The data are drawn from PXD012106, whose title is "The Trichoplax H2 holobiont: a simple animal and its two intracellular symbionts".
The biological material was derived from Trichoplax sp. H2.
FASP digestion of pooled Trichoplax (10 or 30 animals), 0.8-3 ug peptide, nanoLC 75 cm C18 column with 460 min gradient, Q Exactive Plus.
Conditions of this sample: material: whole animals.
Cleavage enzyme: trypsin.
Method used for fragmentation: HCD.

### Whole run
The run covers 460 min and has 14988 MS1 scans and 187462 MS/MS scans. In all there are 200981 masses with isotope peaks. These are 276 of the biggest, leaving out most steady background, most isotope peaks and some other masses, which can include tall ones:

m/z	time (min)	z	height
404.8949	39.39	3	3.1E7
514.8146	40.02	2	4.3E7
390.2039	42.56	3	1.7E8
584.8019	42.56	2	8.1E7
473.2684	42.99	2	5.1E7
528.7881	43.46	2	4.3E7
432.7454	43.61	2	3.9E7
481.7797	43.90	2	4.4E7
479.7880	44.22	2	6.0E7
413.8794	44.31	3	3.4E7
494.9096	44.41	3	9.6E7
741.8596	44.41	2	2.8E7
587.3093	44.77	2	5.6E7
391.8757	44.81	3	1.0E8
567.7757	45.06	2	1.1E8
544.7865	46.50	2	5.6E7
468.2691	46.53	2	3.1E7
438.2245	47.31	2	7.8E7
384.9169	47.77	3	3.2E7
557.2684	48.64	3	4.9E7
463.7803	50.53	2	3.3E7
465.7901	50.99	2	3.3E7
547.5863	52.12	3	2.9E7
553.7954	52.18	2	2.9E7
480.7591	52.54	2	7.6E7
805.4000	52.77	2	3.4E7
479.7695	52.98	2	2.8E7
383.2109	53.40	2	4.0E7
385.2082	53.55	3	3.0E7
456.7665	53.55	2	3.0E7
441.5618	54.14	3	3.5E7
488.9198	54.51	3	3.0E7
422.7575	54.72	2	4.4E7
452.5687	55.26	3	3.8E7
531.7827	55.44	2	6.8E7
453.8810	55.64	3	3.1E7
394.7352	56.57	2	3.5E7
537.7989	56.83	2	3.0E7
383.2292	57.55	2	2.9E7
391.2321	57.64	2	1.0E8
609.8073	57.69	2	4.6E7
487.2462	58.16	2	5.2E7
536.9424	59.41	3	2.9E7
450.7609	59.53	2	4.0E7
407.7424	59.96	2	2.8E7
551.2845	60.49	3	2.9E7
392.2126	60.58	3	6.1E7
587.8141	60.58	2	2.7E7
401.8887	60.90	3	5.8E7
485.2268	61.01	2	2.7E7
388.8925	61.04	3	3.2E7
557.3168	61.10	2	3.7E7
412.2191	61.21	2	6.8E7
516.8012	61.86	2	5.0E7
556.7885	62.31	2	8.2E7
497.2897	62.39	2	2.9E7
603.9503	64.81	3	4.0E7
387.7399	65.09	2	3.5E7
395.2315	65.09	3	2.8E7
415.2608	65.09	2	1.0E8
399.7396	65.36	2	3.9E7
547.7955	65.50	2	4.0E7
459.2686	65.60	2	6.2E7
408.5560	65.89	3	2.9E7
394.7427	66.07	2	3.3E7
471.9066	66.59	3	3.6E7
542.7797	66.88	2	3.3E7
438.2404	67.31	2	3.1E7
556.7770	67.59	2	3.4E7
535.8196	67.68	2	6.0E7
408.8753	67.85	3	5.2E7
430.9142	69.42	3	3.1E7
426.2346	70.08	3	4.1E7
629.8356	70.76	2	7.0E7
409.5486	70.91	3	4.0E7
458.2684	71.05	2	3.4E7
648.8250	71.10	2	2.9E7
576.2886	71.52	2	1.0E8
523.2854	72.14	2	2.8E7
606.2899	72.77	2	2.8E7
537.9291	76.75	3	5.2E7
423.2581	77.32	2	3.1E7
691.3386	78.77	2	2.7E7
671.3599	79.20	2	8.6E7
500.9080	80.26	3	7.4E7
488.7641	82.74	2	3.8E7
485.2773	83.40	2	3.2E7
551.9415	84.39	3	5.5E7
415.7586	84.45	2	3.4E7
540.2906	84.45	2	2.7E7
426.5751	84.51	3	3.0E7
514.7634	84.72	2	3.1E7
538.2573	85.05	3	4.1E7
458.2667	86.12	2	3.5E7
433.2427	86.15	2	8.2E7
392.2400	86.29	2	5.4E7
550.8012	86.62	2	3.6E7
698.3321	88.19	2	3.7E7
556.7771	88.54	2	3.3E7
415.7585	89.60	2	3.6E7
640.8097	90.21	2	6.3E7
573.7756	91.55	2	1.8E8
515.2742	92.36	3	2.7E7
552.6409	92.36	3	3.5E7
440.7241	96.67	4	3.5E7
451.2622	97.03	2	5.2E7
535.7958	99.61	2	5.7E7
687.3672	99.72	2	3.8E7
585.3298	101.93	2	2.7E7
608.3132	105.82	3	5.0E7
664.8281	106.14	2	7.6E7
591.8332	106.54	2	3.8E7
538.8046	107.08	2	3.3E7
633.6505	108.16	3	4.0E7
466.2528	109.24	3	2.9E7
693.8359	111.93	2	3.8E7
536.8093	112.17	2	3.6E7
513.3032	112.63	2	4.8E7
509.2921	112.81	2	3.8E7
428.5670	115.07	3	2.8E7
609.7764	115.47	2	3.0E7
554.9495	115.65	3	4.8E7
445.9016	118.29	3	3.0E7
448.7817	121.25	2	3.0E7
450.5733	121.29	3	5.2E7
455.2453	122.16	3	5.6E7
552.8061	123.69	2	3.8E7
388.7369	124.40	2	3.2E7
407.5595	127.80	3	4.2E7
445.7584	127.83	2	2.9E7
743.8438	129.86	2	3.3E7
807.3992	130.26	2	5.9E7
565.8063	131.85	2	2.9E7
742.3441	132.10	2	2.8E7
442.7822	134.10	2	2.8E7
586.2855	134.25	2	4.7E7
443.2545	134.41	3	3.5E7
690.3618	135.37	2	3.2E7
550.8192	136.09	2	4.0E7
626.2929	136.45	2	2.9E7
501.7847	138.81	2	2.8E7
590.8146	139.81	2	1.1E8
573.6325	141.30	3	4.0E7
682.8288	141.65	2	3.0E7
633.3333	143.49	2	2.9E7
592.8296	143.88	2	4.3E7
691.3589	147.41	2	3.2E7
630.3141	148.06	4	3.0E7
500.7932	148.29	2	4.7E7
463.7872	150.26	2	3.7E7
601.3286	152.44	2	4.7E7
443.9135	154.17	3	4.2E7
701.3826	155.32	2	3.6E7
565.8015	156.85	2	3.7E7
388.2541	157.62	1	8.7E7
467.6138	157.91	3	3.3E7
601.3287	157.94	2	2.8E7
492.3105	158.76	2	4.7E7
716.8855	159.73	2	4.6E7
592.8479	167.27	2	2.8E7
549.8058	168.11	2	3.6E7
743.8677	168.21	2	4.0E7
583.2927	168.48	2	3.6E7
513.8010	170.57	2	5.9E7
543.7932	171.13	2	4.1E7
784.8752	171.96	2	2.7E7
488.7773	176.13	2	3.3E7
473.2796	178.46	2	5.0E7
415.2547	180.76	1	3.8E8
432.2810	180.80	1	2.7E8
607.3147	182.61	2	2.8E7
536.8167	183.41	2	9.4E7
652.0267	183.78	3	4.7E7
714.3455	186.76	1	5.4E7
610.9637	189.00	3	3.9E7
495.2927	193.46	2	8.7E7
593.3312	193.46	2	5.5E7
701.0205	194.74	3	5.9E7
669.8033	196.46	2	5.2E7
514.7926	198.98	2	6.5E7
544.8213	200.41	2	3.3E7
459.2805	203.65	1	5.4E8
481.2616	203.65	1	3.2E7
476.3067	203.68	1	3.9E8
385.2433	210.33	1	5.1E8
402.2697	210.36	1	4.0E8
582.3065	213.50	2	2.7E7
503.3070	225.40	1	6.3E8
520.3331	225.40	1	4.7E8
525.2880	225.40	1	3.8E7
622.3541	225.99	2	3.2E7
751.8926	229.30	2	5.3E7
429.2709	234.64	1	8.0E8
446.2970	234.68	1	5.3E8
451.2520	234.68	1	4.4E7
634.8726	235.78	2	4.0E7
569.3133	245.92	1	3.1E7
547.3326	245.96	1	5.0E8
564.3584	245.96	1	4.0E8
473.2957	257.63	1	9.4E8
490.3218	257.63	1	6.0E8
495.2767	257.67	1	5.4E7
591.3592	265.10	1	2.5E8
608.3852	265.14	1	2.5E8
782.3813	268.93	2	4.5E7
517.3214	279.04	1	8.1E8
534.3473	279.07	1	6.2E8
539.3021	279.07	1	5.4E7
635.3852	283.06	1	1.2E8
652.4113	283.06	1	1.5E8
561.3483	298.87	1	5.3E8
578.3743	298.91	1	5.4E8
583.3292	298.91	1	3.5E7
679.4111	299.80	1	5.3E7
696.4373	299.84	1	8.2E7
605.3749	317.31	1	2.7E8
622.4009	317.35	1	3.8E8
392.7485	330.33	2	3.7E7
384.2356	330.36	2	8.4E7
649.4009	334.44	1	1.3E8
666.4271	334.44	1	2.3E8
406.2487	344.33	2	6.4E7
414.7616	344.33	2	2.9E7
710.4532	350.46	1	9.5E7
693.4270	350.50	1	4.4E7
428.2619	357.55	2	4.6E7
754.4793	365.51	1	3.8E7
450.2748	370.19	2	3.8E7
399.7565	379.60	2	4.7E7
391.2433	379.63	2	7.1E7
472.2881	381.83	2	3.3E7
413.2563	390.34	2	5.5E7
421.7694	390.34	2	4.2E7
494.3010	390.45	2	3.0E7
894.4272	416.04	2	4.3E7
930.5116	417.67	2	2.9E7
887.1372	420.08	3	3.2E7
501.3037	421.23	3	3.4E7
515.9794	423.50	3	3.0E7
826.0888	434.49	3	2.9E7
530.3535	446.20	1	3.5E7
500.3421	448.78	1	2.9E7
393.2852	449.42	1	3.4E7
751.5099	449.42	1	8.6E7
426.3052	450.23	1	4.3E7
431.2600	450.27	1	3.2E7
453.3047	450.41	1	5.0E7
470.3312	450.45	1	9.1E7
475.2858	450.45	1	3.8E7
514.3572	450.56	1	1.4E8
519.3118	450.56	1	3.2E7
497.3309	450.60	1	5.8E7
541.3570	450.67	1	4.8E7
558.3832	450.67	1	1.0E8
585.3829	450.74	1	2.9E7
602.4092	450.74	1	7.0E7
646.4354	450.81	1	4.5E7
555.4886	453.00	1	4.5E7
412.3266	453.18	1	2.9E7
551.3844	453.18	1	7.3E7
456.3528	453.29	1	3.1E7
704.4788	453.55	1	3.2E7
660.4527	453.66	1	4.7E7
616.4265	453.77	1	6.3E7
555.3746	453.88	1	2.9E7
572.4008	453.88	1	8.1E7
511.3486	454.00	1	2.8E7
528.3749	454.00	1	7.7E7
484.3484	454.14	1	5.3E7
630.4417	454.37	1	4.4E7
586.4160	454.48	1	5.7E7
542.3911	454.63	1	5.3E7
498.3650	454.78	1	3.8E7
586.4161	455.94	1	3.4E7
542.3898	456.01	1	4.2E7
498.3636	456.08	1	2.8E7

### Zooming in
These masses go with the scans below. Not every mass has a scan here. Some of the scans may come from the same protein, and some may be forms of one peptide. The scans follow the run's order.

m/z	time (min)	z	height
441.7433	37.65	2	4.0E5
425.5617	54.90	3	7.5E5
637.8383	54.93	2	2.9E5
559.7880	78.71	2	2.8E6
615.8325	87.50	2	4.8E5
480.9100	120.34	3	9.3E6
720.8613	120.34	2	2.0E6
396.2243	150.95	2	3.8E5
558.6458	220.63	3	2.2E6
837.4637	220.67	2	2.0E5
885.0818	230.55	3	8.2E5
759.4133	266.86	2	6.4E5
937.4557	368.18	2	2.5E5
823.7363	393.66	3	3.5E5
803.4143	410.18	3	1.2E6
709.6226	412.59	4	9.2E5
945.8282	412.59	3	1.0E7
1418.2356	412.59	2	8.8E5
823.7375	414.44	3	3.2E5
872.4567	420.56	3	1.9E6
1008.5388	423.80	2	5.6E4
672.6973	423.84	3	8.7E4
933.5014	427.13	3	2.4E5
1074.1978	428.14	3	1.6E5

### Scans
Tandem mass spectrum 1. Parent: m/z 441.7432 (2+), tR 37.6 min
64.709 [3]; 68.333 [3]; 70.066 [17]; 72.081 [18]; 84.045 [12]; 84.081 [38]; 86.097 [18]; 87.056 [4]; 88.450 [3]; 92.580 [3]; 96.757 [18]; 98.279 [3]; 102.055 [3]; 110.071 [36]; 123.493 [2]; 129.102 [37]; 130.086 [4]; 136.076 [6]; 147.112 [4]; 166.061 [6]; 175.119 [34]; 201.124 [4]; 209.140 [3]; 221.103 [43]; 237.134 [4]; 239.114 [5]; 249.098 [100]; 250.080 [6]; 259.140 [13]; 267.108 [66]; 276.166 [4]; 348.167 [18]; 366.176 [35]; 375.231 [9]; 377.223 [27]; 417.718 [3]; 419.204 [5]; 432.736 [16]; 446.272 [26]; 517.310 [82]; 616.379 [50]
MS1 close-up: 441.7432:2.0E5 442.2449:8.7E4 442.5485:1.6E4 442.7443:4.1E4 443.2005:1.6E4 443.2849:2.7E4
Leading candidate: EHVAAVTR (0.99)
Fragment matches: imm. V at 72.081, imm. E-H2O at 84.045, a_1 at 102.055, imm. H at 110.071, y_1 at 175.119, int(VT) at 201.124, int(HV-CO) at 209.140, int(HV) at 237.134, a_2 at 239.114, b_2-H2O at 249.098, y_2-NH3 at 259.140, b_2 at 267.108, y_2 at 276.166, b_3-H2O at 348.167, b_3 at 366.176, y_3 at 375.231, y_7^2+ at 377.223, b_4-H2O at 419.204, p-H2O^2+ at 432.736, y_4 at 446.272, y_5 at 517.310, y_6 at 616.379

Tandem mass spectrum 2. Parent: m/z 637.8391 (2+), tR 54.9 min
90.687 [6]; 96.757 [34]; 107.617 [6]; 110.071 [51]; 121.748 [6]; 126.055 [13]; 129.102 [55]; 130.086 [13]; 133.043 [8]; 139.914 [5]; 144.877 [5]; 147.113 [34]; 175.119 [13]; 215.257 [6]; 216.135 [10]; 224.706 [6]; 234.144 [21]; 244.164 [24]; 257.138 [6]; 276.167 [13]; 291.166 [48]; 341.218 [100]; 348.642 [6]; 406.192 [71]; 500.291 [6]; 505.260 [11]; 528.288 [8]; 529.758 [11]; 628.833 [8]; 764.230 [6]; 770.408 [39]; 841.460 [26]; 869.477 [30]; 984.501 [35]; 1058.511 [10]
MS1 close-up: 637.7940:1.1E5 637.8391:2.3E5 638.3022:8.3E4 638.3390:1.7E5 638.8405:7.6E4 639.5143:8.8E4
Leading candidate: RSGQVLEVN[+0.9840]GSK (0.99)
Fragment matches: y_1-H2O at 129.102, y_1-NH3 at 130.086, y_1 at 147.113, y_2-H2O at 216.135, y_2 at 234.144, y_3 at 291.166, int(QVL) at 341.218, y_4 at 406.192, a_5 at 500.291, y_5 at 505.260, b_5 at 528.288, p-H2O^2+ at 628.833, b_7 at 770.408, b_8 at 869.477, b_9 at 984.501

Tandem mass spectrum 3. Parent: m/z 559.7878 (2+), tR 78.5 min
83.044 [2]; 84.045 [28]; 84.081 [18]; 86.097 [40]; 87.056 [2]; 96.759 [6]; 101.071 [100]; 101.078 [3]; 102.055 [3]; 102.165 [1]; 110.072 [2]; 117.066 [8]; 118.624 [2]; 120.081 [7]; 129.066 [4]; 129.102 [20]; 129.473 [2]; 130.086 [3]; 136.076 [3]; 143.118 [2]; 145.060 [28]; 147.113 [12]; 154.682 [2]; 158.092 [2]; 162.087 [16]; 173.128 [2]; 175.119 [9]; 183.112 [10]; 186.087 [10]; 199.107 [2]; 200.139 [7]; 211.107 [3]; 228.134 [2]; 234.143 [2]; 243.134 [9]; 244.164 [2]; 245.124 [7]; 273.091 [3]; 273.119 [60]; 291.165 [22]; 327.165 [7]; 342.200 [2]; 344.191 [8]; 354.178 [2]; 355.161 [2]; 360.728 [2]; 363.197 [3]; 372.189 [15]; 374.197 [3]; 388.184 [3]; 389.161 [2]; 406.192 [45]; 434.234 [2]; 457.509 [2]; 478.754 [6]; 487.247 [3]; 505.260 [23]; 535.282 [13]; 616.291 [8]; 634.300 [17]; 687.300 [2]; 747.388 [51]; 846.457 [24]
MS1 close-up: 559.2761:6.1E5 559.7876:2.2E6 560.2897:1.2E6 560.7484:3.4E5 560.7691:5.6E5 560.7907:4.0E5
Relative to scan 2, this peptide measures about 156.10 Da lighter. Shared peaks include scan 2's y_1, y_2, y_3, y_4 and y_5. Shifted by that mass: scan 2's b_5 to 372.189 (b_4 here).
Leading candidate: SGQVLEVN[+0.9840]GSK (0.99)
Fragment matches: imm. E-H2O at 84.045, imm. K-NH3 at 84.081, imm. L/I at 86.097, imm. Q at 101.071, imm. E at 102.055, a_2 at 117.066, y_1-H2O at 129.102, y_1-NH3 at 130.086, b_2 at 145.060, y_1 at 147.113, int(GQ-CO) at 158.092, int(GQ) at 186.087, int(QV-CO) at 200.139, int(QV) at 228.134, y_2 at 234.143, int(LE) at 243.134, a_3 at 245.124, b_3 at 273.119, y_3 at 291.165, int(VLE) at 342.200, a_4 at 344.191, b_4-H2O at 354.178, b_4-NH3 at 355.161, b_4 at 372.189, y_7^2+ at 374.197, y_4-H2O at 388.184, y_4-NH3 at 389.161, y_4 at 406.192, y_9-H2O^2+ at 478.754, y_5-H2O at 487.247, y_5 at 505.260, y_6-H2O at 616.291, y_6 at 634.300, y_7 at 747.388, y_8 at 846.457

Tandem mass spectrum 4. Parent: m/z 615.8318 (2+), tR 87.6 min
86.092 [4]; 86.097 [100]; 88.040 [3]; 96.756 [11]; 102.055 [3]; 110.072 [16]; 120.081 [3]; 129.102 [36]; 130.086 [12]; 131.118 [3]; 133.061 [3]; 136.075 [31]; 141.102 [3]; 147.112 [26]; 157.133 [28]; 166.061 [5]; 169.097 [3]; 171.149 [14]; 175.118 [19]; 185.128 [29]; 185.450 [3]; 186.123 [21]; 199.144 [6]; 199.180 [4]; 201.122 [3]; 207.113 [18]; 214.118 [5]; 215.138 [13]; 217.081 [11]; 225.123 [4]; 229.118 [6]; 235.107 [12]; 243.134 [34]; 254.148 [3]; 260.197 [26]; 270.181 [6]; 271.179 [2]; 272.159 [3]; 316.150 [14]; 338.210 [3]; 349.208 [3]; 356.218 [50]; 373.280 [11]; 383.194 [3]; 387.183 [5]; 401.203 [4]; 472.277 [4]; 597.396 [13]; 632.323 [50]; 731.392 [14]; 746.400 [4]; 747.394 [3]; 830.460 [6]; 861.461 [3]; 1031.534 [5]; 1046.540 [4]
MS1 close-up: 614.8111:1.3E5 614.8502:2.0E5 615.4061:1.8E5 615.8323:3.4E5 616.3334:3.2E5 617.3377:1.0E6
Leading candidate: IASEVVPGETTK (0.99)
Fragment matches: imm. L/I at 86.097, imm. E at 102.055, y_1-H2O at 129.102, y_1-NH3 at 130.086, y_1 at 147.112, a_2 at 157.133, b_2 at 185.128, b_3-H2O at 254.148, b_3 at 272.159, int(SEV) at 316.150, y_3 at 349.208, b_4-H2O at 383.194, b_4 at 401.203, y_6 at 632.323, y_7 at 731.392, y_8 at 830.460, y_10 at 1046.540

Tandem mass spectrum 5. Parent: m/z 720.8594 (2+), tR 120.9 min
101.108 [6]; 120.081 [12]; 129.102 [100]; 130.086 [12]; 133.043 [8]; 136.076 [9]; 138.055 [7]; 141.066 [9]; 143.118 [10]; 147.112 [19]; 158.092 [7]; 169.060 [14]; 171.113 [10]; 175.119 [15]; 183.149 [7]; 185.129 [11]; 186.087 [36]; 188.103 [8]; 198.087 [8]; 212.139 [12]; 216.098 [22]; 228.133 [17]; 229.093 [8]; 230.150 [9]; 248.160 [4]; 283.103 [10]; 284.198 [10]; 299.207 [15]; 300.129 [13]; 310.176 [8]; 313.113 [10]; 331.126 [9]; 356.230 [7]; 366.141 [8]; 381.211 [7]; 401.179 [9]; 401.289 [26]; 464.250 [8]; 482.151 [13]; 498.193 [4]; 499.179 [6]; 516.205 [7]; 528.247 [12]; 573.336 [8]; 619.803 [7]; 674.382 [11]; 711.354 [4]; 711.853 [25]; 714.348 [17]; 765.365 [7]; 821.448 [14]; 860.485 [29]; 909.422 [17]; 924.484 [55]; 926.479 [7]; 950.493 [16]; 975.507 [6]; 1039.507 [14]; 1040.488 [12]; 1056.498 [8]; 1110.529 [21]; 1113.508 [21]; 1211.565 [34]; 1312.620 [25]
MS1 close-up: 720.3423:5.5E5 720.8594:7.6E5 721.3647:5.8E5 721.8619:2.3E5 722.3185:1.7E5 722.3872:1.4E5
Leading candidate: KTTC[+57.0215]EFTGDILR (0.99)
Fragment matches: a_1 at 101.108, imm. F at 120.081, imm. C(cam) at 133.043, y_1-NH3 at 158.092, y_1 at 175.119, b_2-H2O at 212.139, b_2 at 230.150, y_3 at 401.289, y_5 at 573.336, y_6 at 674.382, p-H2O^2+ at 711.853, y_7 at 821.448, y_8 at 950.493, y_9 at 1110.529, y_10 at 1211.565, y_11 at 1312.620
Likely co-fragmented peptide: ANNTDPISVM[+15.9949]AYK (2+), giving y_1 at 147.112, b_2 at 186.087, b_3 at 300.129, y_2 at 310.176, y_3 at 381.211, b_4 at 401.179, b_5 at 516.205, y_4 at 528.247, y_6 at 714.348, y_8 at 924.484, y_9 at 1039.507

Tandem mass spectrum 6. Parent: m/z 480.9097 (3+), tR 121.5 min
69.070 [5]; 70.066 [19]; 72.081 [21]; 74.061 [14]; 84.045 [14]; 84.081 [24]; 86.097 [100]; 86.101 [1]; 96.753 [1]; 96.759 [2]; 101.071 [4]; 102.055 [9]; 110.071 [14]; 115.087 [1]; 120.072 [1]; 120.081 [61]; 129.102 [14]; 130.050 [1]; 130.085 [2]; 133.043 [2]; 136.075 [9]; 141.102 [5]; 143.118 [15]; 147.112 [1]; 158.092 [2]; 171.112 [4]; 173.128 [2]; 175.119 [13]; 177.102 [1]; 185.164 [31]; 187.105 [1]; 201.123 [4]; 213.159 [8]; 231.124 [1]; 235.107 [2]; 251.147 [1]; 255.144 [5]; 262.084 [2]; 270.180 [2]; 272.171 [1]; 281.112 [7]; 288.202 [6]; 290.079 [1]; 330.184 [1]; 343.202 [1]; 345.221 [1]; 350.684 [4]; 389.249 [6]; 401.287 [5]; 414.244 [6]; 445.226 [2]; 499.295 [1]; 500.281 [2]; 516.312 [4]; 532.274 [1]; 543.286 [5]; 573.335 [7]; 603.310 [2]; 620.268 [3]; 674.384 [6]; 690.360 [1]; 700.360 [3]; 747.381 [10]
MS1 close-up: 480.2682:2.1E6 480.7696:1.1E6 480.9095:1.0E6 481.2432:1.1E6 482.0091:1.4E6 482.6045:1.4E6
The same neutral mass as scan 5, in a different charge state. Shared peaks include that scan's y_1, y_3, y_5 and y_6.
Leading candidate: KTTC[+57.0215]EFTGDILR (0.99)
Fragment matches: imm. T at 74.061, imm. E-H2O at 84.045, imm. K-NH3 at 84.081, imm. L/I at 86.097, imm. E at 102.055, imm. F at 120.081, imm. C(cam) at 133.043, y_1-NH3 at 158.092, y_1 at 175.119, int(TC[+57.0215]) at 262.084, y_2 at 288.202, int(C[+57.0215]E) at 290.079, y_3 at 401.287, y_4 at 516.312, y_5 at 573.335, b_5 at 620.268, y_6 at 674.384
Likely co-fragmented peptide: IVGFEAAPR (2+), giving b_2 at 213.159, b_3 at 270.180, y_2 at 272.171, y_4 at 414.244, y_5 at 543.286, y_6 at 690.360, y_7 at 747.381

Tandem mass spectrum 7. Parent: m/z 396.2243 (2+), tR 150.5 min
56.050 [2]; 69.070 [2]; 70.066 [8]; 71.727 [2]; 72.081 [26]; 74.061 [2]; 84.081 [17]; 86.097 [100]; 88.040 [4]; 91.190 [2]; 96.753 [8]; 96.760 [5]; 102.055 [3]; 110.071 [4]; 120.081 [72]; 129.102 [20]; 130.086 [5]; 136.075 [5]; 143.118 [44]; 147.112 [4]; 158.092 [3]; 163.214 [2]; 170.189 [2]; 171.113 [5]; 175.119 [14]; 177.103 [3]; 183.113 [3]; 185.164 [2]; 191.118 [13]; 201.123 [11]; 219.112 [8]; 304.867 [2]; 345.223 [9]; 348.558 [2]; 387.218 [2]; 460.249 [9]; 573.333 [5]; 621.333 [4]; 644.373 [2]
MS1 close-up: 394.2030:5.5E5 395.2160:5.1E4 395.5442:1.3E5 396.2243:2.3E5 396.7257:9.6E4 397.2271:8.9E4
Leading candidate: FAIDGLR (0.99)
Fragment matches: imm. L/I at 86.097, imm. D at 88.040, imm. F at 120.081, int(GL-CO) at 143.118, y_1-NH3 at 158.092, int(GL) at 171.113, y_1 at 175.119, a_2 at 191.118, b_2 at 219.112, y_3 at 345.223, p-H2O^2+ at 387.218, y_4 at 460.249, y_5 at 573.333, y_6 at 644.373

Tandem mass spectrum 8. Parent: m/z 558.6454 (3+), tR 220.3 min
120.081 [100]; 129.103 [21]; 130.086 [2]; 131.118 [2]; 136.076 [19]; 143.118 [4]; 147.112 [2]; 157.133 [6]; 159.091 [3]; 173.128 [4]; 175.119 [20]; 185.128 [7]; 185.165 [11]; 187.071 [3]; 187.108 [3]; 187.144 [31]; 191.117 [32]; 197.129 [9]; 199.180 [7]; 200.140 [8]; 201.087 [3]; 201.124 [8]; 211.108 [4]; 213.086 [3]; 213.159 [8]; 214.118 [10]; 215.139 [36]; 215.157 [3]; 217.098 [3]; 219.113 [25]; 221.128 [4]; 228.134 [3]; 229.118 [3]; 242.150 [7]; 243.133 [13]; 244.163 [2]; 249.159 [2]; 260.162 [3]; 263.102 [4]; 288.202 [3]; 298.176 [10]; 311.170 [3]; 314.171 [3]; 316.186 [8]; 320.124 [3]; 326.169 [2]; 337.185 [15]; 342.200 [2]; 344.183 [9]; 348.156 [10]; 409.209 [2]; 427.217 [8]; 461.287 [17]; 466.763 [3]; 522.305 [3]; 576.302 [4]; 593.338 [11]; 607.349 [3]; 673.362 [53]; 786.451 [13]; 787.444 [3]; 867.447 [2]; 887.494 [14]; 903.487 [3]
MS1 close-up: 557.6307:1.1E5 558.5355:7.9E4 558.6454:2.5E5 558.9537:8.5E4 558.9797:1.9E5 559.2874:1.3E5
Leading candidate: FAEIVNLTLPDGTKR (0.99)
Fragment matches: imm. F at 120.081, y_1 at 175.119, int(IV-CO) at 185.165, int(LT-CO) at 187.144, a_2 at 191.117, int(LT-H2O) at 197.129, int(NL-CO) at 200.140, int(AE) at 201.087, int(PD) at 213.086, int(IV) at 213.159, int(VN) at 214.118, int(LT) at 215.139, b_2 at 219.113, int(NL) at 228.134, int(EI) at 243.133, int(AEI) at 314.171, int(LPD) at 326.169, y_6^2+ at 337.185, int(EIV) at 342.200, b_3 at 348.156, int(TLPD) at 427.217, y_4 at 461.287, y_11^2+ at 607.349, y_6 at 673.362, y_7 at 786.451, y_8 at 887.494

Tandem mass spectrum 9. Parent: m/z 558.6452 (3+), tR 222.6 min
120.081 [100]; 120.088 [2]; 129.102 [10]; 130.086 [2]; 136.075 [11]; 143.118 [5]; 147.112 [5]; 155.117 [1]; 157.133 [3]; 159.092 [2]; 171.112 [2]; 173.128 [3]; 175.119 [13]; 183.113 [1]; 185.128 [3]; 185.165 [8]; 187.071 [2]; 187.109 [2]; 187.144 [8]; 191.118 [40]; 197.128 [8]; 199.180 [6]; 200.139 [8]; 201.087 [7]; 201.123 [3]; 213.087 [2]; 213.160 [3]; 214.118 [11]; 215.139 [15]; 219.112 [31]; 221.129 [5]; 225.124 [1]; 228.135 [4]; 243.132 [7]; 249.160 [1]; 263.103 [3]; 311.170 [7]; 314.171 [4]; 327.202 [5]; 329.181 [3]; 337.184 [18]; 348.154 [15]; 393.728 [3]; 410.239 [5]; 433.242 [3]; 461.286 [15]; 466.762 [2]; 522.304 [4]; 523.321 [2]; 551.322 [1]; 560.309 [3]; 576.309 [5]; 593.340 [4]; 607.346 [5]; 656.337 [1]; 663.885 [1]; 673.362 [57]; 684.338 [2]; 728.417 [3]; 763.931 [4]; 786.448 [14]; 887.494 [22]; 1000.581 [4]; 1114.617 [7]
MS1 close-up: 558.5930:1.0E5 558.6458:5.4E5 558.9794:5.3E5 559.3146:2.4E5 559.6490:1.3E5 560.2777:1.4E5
Same precursor as scan 8, but 2 min later. Shared peaks include scan 8's b_3, y_1, y_4, y_6, y_6^2+, y_7, y_8 and y_11^2+.
Leading candidate: FAEIVNLTLPDGTKR (0.99)
Fragment matches: imm. F at 120.081, y_1 at 175.119, int(IV-CO) at 185.165, int(LT-CO) at 187.144, a_2 at 191.118, int(LT-H2O) at 197.128, int(NL-CO) at 200.139, int(AE) at 201.087, int(PD) at 213.087, int(IV) at 213.160, int(VN) at 214.118, int(LT) at 215.139, b_2 at 219.112, int(EI-H2O) at 225.124, int(NL) at 228.135, int(EI) at 243.132, int(NLT-H2O) at 311.170, int(AEI) at 314.171, int(IVN) at 327.202, int(NLT) at 329.181, y_6^2+ at 337.184, b_3 at 348.154, y_7^2+ at 393.728, y_4 at 461.286, b_5 at 560.309, y_5 at 576.309, y_11^2+ at 607.346, b_6-H2O at 656.337, y_12^2+ at 663.885, y_6 at 673.362, y_13^2+ at 728.417, y_14^2+ at 763.931, y_7 at 786.448, y_8 at 887.494, y_9 at 1000.581, y_10 at 1114.617

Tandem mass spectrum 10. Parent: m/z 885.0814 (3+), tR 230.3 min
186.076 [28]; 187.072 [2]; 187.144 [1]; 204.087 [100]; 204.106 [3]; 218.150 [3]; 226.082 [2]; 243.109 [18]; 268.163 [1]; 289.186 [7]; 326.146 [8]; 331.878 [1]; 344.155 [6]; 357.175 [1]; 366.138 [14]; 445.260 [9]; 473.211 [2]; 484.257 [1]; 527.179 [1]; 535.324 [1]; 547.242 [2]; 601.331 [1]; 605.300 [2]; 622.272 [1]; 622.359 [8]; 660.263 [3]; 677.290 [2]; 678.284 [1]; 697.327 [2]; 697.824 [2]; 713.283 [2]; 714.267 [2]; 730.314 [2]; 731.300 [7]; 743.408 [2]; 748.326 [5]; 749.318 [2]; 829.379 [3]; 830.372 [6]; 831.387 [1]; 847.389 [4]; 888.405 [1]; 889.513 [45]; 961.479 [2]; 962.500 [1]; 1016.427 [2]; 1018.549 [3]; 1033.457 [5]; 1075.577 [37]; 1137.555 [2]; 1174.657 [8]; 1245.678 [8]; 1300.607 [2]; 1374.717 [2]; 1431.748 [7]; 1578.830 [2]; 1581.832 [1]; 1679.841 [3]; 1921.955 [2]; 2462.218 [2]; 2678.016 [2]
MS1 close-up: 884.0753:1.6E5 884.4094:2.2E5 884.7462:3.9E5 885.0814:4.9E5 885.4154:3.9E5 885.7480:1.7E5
Leading candidate: not identified

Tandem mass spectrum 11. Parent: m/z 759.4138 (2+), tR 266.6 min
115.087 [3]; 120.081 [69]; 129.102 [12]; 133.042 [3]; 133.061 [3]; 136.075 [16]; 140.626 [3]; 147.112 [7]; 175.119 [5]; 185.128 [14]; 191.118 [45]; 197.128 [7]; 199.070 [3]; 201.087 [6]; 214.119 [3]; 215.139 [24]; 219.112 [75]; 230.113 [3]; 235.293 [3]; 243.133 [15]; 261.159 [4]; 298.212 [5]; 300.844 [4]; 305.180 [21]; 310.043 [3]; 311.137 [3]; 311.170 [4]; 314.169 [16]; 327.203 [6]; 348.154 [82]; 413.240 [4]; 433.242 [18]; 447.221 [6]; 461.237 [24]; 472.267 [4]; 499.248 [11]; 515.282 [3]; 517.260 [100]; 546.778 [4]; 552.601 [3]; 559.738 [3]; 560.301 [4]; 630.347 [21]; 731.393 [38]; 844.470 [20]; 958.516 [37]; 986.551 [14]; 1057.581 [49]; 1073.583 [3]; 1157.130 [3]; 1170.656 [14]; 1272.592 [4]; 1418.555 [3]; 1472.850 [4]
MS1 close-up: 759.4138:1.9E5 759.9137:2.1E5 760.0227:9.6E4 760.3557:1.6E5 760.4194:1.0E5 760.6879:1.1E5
Relative to scan 9, this peptide measures about 156.10 Da lighter. Shared peaks include scan 9's b_2, b_3 and b_5. Shifted by that mass: scan 9's y_4 to 305.180 (y_3 here), y_6 to 517.260 (y_5 here), y_7 to 630.347 (y_6 here), y_8 to 731.393 (y_7 here), y_9 to 844.470 (y_8 here).
Leading candidate: FAEIVNLTLPDGTK (0.99)
Fragment matches: imm. F at 120.081, y_1-H2O at 129.102, y_1 at 147.112, a_2 at 191.118, int(LT-H2O) at 197.128, int(AE) at 201.087, int(VN) at 214.119, int(LT) at 215.139, b_2 at 219.112, int(EI) at 243.133, y_3 at 305.180, int(AEI) at 314.169, int(IVN) at 327.203, b_3 at 348.154, int(AEIV) at 413.240, a_4 at 433.242, b_4 at 461.237, y_5-H2O at 499.248, y_5 at 517.260, b_5 at 560.301, y_6 at 630.347, y_7 at 731.393, y_8 at 844.470, y_9 at 958.516, y_10 at 1057.581, y_11 at 1170.656

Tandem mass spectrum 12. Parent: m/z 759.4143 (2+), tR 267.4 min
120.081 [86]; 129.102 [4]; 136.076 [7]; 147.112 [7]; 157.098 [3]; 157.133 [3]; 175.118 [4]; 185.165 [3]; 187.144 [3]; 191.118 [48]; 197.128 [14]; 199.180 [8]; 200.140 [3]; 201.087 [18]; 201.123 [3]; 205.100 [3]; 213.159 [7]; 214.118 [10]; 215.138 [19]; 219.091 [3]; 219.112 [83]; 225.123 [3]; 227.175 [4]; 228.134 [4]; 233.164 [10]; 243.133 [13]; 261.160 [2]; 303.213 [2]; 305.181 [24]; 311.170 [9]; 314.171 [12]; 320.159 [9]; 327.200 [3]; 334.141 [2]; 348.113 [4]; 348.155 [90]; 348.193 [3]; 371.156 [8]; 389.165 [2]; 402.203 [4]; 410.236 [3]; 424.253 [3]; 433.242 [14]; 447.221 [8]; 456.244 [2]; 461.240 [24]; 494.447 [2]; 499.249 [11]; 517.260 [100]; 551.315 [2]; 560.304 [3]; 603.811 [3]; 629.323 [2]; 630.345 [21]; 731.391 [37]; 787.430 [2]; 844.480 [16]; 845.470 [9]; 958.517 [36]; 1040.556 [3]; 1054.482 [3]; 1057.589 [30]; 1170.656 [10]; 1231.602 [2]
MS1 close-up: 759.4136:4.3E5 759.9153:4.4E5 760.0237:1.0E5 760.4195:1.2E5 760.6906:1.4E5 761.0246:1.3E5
The same precursor as scan 11. Shared peaks include scan 11's y_1, y_3, y_5, y_6, y_7, y_8, y_9 and y_10.
Leading candidate: FAEIVNLTLPDGTK (0.99)
Fragment matches: imm. F at 120.081, y_1-H2O at 129.102, y_1 at 147.112, int(IV-CO) at 185.165, int(LT-CO) at 187.144, a_2 at 191.118, int(LT-H2O) at 197.128, int(NL-CO) at 200.140, int(AE) at 201.087, int(IV) at 213.159, int(VN) at 214.118, int(LT) at 215.138, b_2 at 219.112, int(EI-H2O) at 225.123, int(NL) at 228.134, int(EI) at 243.133, y_3 at 305.181, int(AEI) at 314.171, a_3 at 320.159, int(IVN) at 327.200, b_3 at 348.155, int(PDGT) at 371.156, a_4 at 433.242, int(EIVN) at 456.244, b_4 at 461.240, y_5-H2O at 499.249, y_5 at 517.260, b_5 at 560.304, y_6 at 630.345, y_7 at 731.391, b_7 at 787.430, y_8 at 844.480, y_9 at 958.517, y_10-NH3 at 1040.556, y_10 at 1057.589

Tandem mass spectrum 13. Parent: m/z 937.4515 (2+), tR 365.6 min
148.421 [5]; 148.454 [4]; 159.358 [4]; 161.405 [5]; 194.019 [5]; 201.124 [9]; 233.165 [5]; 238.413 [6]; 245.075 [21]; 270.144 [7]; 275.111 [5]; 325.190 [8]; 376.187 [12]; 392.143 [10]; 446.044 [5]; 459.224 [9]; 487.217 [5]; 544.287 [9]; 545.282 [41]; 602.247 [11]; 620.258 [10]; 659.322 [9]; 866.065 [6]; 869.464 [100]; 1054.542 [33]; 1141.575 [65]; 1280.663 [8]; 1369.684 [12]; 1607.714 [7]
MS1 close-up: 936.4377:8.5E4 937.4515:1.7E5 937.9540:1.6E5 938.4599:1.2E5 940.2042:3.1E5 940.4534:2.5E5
Leading candidate: EDFLDISGQPINPWSR (0.90)
Fragment matches: int(IS) at 201.124, b_2 at 245.075, int(DFL) at 376.187, b_3 at 392.143, b_4-H2O at 487.217, y_4 at 545.282, b_5-H2O at 602.247, b_5 at 620.258, y_5 at 659.322, y_7 at 869.464, y_9 at 1054.542, y_10 at 1141.575, y_12 at 1369.684

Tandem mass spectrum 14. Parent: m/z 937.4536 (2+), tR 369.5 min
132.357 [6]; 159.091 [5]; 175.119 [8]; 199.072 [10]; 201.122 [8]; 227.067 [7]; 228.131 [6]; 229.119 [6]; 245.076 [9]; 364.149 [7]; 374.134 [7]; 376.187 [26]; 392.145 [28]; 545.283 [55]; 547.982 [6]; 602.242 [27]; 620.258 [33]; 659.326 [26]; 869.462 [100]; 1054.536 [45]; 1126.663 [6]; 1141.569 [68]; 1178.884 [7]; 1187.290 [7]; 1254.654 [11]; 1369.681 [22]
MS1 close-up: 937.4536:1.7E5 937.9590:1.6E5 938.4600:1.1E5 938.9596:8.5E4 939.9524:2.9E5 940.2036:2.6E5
Same precursor as scan 13, but 4 min later. Shared peaks include that scan's b_3, b_5, y_4, y_5, y_7, y_9, y_10 and y_12.
Leading candidate: EDFLDISGQPINPWSR (0.99)
Fragment matches: imm. W at 159.091, y_1 at 175.119, int(IS) at 201.122, b_2-H2O at 227.067, int(LD) at 229.119, b_2 at 245.076, a_3 at 364.149, b_3-H2O at 374.134, int(DFL) at 376.187, b_3 at 392.145, y_4 at 545.283, b_5-H2O at 602.242, b_5 at 620.258, y_5 at 659.326, y_7 at 869.462, y_9 at 1054.536, y_10 at 1141.569, y_11 at 1254.654, y_12 at 1369.681

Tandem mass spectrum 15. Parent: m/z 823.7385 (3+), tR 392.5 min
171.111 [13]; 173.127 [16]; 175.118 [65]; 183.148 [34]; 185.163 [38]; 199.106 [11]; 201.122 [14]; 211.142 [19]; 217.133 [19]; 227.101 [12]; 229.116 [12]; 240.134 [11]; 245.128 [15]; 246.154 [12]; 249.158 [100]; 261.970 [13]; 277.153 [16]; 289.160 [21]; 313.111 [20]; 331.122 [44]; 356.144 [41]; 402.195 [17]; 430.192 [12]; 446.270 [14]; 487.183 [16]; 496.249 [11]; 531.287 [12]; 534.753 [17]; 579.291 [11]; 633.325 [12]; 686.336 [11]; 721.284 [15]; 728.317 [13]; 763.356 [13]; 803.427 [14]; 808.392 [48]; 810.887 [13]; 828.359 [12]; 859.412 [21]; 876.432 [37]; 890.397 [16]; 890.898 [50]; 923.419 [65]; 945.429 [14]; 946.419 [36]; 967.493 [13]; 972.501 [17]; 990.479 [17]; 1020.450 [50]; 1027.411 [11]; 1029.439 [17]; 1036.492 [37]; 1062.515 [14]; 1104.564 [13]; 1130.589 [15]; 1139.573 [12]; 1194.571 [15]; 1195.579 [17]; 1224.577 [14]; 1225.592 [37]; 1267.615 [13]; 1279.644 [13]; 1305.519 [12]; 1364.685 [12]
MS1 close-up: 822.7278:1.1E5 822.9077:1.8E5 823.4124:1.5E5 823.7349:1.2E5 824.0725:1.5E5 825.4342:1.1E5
Leading candidate: IYPEEMIQTGISAIDTM[+15.9949]NSIAR (0.90)
Fragment matches: y_1 at 175.118, y_2 at 246.154, a_2 at 249.158, b_2 at 277.153, int(PEE) at 356.144, y_4 at 446.270, int(PEEM) at 487.183, y_7 at 808.392, y_8 at 923.419, y_9-CH4SO at 972.501, y_9 at 1036.492, y_11 at 1194.571, y_11 M+1 at 1195.579, y_13 at 1364.685

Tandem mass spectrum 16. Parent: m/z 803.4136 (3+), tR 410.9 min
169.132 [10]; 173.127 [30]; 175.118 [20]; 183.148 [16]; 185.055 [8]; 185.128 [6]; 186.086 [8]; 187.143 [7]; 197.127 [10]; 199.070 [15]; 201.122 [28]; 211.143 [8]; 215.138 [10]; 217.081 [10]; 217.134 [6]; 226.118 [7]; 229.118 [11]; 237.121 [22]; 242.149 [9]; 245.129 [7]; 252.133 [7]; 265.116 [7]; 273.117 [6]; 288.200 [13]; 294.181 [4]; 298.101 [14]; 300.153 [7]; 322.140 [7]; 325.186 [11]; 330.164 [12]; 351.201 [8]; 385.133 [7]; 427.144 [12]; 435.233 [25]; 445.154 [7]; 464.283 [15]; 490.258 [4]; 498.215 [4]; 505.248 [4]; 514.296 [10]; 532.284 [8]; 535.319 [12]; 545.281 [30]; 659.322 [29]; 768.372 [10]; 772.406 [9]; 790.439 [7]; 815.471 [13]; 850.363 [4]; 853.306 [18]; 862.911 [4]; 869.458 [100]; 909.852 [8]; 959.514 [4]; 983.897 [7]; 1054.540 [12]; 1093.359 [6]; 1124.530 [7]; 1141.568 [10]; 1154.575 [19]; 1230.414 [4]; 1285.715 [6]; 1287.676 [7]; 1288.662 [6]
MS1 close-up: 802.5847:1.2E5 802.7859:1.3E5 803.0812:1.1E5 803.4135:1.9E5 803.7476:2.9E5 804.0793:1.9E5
Compared with scan 14, this peptide measures about 534.33 Da heavier. The peaks in common include that scan's y_1, y_4, y_5, y_7, y_9 and y_10. Shifted by that mass: scan 14's b_5 to 1154.575 (b_11 here).
Leading candidate: GPPVLAEDFLDISGQPINPWSR (0.99)
Fragment matches: int(PV-CO) at 169.132, int(IS-CO) at 173.127, y_1 at 175.118, int(PI-CO) at 183.148, int(LA) at 185.128, int(GQ) at 186.086, int(PV) at 197.127, int(IS) at 201.122, int(PI) at 211.143, int(QP) at 226.118, int(LD) at 229.118, b_3 at 252.133, int(SGQ) at 273.117, int(PPV) at 294.181, int(PIN) at 325.186, y_5^2+ at 330.164, b_4 at 351.201, y_7^2+ at 435.233, b_5 at 464.283, y_8-H2O^2+ at 490.258, b_6 at 535.319, y_4 at 545.281, y_5 at 659.322, y_6 at 772.406, y_7 at 869.458, y_9 at 1054.540, y_10 at 1141.568, b_11 at 1154.575

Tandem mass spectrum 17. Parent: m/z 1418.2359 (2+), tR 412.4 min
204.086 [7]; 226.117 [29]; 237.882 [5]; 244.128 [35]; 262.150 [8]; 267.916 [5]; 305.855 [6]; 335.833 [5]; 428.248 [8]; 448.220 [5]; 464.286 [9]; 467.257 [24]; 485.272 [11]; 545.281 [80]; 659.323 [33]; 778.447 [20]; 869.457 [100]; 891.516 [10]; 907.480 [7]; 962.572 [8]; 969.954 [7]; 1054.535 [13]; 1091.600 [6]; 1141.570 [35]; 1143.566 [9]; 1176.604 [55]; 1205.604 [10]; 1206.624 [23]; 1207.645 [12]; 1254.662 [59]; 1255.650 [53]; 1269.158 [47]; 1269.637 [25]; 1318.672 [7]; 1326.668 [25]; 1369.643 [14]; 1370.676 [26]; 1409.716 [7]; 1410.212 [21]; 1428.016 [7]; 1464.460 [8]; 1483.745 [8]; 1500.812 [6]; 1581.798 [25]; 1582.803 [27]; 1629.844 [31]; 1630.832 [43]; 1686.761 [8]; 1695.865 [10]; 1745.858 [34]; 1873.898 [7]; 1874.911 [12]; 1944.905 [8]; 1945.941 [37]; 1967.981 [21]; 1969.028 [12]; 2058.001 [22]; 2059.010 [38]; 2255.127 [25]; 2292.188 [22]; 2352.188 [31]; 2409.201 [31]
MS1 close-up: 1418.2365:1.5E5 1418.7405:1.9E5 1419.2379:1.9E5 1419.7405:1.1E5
Against scan 16, this peptide measures about 427.24 Da heavier. The peaks in common include scan 16's y_4, y_5, y_7, y_9 and y_10. Shifted by that mass: scan 16's b_4 to 778.447 (b_8 here), b_5 to 891.516 (b_9 here), b_6 to 962.572 (b_10 here), b_11 to 1581.798 (b_15 here).
Leading candidate: AIDKGPPVLAEDFLDISGQPINPWSR (0.99)
Fragment matches: y_2 at 262.150, b_4 at 428.248, y_3 at 448.220, b_5-H2O at 467.257, b_5 at 485.272, y_4 at 545.281, y_5 at 659.323, b_8 at 778.447, y_7 at 869.457, b_9 at 891.516, b_10 at 962.572, y_9 at 1054.535, b_11 at 1091.600, y_10 at 1141.570, b_12 at 1206.624, y_11 at 1254.662, p-NH3^2+ at 1409.716, p-NH3^2+ M+1 at 1410.212, b_15 at 1581.798, b_15 M+1 at 1582.803, y_14 at 1629.844, y_16 at 1873.898, y_16 M+1 at 1874.911, y_17 at 1944.905, y_18 at 2058.001, y_18 M+1 at 2059.010

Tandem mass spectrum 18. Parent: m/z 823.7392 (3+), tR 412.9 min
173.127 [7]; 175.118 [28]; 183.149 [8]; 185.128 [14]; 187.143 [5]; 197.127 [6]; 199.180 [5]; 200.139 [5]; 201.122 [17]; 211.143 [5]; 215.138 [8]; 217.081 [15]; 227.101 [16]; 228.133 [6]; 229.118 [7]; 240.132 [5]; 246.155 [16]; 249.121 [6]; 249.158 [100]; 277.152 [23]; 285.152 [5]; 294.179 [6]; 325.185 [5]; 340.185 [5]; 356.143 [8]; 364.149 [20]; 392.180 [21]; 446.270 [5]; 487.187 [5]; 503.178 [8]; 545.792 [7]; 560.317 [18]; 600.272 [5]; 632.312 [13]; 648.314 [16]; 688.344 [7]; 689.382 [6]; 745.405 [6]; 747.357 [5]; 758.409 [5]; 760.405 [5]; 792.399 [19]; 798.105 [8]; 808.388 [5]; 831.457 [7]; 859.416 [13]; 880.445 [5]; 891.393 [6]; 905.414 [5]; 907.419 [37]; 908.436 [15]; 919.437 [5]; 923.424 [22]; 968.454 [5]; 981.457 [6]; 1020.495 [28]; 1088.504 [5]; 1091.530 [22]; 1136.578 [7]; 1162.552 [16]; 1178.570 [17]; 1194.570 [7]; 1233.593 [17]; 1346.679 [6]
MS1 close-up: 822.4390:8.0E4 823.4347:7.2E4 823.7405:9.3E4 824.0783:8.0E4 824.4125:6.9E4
The same precursor as scan 15, but 20 min later. A modification may sit on another residue here, which would move the fragments between the two sites. Recurring here: scan 15's b_2, y_1, y_2 and y_4.
Leading candidate: IYPEEM[+15.9949]IQTGISAIDTMNSIAR (0.90)
Fragment matches: int(IS-CO) at 173.127, y_1 at 175.118, int(AI) at 185.128, int(IS) at 201.122, int(DT) at 217.081, int(PE) at 227.101, int(ID) at 229.118, y_2 at 246.155, a_2 at 249.158, b_2 at 277.152, int(PEE) at 356.143, y_4 at 446.270, int(PEEM[+15.9949]) at 503.178, y_5 at 560.317, y_7 at 792.399, y_8 at 907.419, y_17^2+ at 919.437, y_9 at 1020.495, y_20-NH3^2+ at 1088.504, y_10 at 1091.530, y_11 at 1178.570

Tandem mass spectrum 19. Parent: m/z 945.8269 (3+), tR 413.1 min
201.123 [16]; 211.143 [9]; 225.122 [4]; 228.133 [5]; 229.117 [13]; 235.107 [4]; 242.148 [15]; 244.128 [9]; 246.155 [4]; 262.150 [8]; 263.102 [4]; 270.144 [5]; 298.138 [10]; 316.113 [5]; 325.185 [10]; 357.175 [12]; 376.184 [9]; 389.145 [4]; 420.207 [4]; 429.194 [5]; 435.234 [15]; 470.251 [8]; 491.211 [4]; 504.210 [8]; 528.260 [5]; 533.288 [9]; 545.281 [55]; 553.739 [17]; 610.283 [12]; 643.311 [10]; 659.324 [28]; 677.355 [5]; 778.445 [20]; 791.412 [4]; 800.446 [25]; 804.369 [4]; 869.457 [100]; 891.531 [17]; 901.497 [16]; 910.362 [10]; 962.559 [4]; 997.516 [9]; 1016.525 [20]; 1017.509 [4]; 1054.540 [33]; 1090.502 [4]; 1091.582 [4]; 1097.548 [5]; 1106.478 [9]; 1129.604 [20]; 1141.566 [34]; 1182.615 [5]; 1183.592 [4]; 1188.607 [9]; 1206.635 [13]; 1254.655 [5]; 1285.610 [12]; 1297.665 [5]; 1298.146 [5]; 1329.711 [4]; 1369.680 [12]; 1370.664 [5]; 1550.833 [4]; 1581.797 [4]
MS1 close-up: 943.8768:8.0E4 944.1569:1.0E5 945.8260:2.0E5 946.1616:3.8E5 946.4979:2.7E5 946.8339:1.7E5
The same neutral mass as scan 17, in a different charge state. Recurring here: scan 17's b_15, y_2, y_4, y_5, y_7, y_9, y_10 and y_11.
Leading candidate: AIDKGPPVLAEDFLDISGQPINPWSR (0.99)
Fragment matches: int(IS) at 201.123, int(PI) at 211.143, int(IN) at 228.133, int(ID) at 229.117, int(DF-CO) at 235.107, int(DK) at 244.128, y_2 at 262.150, int(DF) at 263.102, int(AED) at 316.113, int(PIN) at 325.185, int(DFL) at 376.184, int(LAED) at 429.194, y_7^2+ at 435.234, int(DFLD) at 491.211, y_4-NH3 at 528.260, y_4 at 545.281, y_5 at 659.324, b_13^2+ at 677.355, b_8 at 778.445, b_15^2+ at 791.412, y_7 at 869.457, b_9 at 891.531, b_10 at 962.559, y_8 at 997.516, y_9 at 1054.540, y_10 at 1141.566, b_12-H2O at 1188.607, b_12 at 1206.635, y_11 at 1254.655, y_12 at 1369.680, b_15 at 1581.797

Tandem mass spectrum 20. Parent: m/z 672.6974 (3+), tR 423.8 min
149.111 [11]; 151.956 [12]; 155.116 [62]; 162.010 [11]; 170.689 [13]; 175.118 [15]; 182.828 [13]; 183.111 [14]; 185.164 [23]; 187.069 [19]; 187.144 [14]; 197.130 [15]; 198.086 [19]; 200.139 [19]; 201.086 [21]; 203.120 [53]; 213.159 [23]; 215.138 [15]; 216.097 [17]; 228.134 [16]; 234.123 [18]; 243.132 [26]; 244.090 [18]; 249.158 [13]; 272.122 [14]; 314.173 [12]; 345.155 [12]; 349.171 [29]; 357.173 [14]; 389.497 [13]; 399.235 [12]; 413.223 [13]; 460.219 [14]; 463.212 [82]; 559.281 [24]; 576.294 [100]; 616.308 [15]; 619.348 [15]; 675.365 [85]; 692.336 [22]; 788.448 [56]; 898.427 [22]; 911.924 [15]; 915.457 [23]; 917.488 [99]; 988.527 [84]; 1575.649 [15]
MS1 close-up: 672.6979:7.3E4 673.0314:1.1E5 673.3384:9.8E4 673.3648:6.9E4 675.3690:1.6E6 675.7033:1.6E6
Leading candidate: VMNTLIENIAELVINSDK (0.99)
Fragment matches: int(LV-CO) at 185.164, int(TL-CO) at 187.144, int(NT-H2O) at 198.086, int(NI-CO) at 200.139, int(AE) at 201.086, a_2 at 203.120, int(LV) at 213.159, int(TL) at 215.138, int(NT) at 216.097, int(NI) at 228.134, int(IE) at 243.132, int(EN) at 244.090, b_3 at 345.155, y_3 at 349.171, int(IEN) at 357.173, int(MNTL) at 460.219, y_4 at 463.212, y_5 at 576.294, y_6 at 675.365, y_7 at 788.448, b_8-NH3 at 898.427, b_8 at 915.457, y_8 at 917.488, y_9 at 988.527

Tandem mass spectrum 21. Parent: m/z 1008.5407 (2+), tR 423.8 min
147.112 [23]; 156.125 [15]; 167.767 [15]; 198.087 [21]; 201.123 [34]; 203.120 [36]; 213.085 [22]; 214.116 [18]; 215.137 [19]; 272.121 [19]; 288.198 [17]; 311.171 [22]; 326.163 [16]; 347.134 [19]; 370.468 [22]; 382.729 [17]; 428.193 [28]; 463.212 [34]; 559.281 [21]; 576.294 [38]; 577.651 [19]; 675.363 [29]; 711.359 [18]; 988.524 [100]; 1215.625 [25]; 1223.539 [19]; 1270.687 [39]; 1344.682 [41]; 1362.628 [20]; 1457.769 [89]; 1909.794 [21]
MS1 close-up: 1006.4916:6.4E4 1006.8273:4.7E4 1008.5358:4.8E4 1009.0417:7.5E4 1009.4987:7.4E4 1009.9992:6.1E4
Same neutral mass as scan 20, in a different charge state and at about the same time. Recurring here: scan 20's y_4, y_5, y_6 and y_9.
Leading candidate: VMNTLIENIAELVINSDK (0.90)
Fragment matches: y_1 at 147.112, a_2 at 203.120, int(TL) at 215.137, int(MNT) at 347.134, b_4-H2O at 428.193, y_4 at 463.212, b_5 at 559.281, y_5 at 576.294, y_6 at 675.363, y_9 at 988.524, y_12 at 1344.682, y_13 at 1457.769

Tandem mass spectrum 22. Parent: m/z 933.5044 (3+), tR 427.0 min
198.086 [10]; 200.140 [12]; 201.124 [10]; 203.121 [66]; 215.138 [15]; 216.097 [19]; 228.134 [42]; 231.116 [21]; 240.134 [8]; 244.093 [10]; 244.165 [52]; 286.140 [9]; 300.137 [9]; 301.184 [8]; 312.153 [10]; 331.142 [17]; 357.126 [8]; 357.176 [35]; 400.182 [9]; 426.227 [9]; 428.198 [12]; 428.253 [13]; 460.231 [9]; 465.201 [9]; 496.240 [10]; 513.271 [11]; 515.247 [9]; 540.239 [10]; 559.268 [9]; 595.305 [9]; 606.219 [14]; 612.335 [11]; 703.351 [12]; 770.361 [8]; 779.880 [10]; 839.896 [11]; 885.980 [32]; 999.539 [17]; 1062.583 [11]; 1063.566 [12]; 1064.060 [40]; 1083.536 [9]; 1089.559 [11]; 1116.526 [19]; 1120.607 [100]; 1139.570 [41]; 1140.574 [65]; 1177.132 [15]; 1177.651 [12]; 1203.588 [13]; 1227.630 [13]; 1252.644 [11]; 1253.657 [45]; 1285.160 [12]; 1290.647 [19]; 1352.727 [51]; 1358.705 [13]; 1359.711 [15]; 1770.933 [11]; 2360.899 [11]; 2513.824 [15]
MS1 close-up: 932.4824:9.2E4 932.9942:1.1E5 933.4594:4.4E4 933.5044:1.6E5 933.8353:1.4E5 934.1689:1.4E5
Leading candidate: VMNTLIENIAELVINSDKVLESEPK (0.90)
Fragment matches: a_2 at 203.121, b_2 at 231.116, y_2 at 244.165, y_5-H2O^2+ at 286.140, int(IEN) at 357.176, b_4-H2O at 428.198, y_16^2+ at 885.980, b_18^2+ at 999.539, y_19^2+ at 1064.060, y_20^2+ at 1120.607, y_21^2+ at 1177.132, y_11-H2O at 1227.630, y_12 at 1358.705, y_12 M+1 at 1359.711, y_16 at 1770.933

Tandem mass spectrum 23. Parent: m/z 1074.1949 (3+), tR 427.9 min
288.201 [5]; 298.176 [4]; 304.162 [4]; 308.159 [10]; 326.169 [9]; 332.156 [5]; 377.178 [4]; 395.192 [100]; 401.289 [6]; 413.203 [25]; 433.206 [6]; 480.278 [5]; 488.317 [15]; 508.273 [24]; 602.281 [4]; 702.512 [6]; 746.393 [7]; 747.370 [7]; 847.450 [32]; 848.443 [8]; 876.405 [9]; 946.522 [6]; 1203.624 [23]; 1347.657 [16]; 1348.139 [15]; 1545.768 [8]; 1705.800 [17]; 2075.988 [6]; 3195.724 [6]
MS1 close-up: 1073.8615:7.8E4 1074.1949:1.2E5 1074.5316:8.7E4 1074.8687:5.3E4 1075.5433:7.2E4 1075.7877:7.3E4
Leading candidate: unknown

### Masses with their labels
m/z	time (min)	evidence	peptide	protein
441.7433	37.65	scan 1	EHVAAVTR	Vacuolar proton pump subunit B (B3SAY3)
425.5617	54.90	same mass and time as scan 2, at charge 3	RSGQVLEVN[+0.9840]GSK	Vacuolar proton pump subunit B (B3SAY3)
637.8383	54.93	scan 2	RSGQVLEVN[+0.9840]GSK	Vacuolar proton pump subunit B (B3SAY3)
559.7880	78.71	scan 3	SGQVLEVN[+0.9840]GSK	Vacuolar proton pump subunit B (B3SAY3)
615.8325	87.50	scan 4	IASEVVPGETTK	Beta-1,4-glucuronyltransferase 1 (B3S5L0)
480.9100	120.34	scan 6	KTTC[+57.0215]EFTGDILR	Vacuolar proton pump subunit B (B3SAY3)
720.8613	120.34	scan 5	KTTC[+57.0215]EFTGDILR	Vacuolar proton pump subunit B (B3SAY3)
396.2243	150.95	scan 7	FAIDGLR	Beta-1,4-glucuronyltransferase 1 (B3S5L0)
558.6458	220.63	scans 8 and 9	FAEIVNLTLPDGTKR	Vacuolar proton pump subunit B (B3SAY3)
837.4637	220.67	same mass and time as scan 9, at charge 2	FAEIVNLTLPDGTKR	Vacuolar proton pump subunit B (B3SAY3)
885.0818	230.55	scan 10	unassigned	-
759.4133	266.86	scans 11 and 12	FAEIVNLTLPDGTK	Vacuolar proton pump subunit B (B3SAY3)
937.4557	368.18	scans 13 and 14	EDFLDISGQPINPWSR	Vacuolar proton pump subunit B (B3SAY3)
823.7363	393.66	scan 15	IYPEEMIQTGISAIDTM[+15.9949]NSIAR	Vacuolar proton pump subunit B (B3SAY3)
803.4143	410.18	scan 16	GPPVLAEDFLDISGQPINPWSR	Vacuolar proton pump subunit B (B3SAY3)
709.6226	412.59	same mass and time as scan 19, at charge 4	AIDKGPPVLAEDFLDISGQPINPWSR	Vacuolar proton pump subunit B (B3SAY3)
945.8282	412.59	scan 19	AIDKGPPVLAEDFLDISGQPINPWSR	Vacuolar proton pump subunit B (B3SAY3)
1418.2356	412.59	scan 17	AIDKGPPVLAEDFLDISGQPINPWSR	Vacuolar proton pump subunit B (B3SAY3)
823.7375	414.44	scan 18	IYPEEM[+15.9949]IQTGISAIDTMNSIAR	Vacuolar proton pump subunit B (B3SAY3)
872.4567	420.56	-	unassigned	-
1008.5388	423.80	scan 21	VMNTLIENIAELVINSDK	B3/B4 tRNA-binding domain-containing protein (B3RRY9)
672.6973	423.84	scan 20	VMNTLIENIAELVINSDK	B3/B4 tRNA-binding domain-containing protein (B3RRY9)
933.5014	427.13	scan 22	VMNTLIENIAELVINSDKVLESEPK	B3/B4 tRNA-binding domain-containing protein (B3RRY9)
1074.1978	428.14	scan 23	unassigned	-

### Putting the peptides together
- Scans 1, 2, 3, 5, 6, 8, 9, 11, 12, 13, 14, 15, 16, 17, 18 and 19: 10 peptides of Vacuolar proton pump subunit B (TRIADDRAFT_32492, B3SAY3, Trichoplax adhaerens). These scans cover residues 9-16, 47-72, 88-99 and 117-164 of its 496 residues.
- Scans 4 and 7: 2 peptides of Beta-1,4-glucuronyltransferase 1 (TRIADDRAFT_29667, B3S5L0, Trichoplax adhaerens). These scans cover residues 22-33 and 76-82 of its 365 residues.
- Scans 20, 21 and 22: 2 peptides of B3/B4 tRNA-binding domain-containing protein (TRIADDRAFT_54414, B3RRY9, Trichoplax adhaerens). These scans cover residues 464-488 of its 526 residues.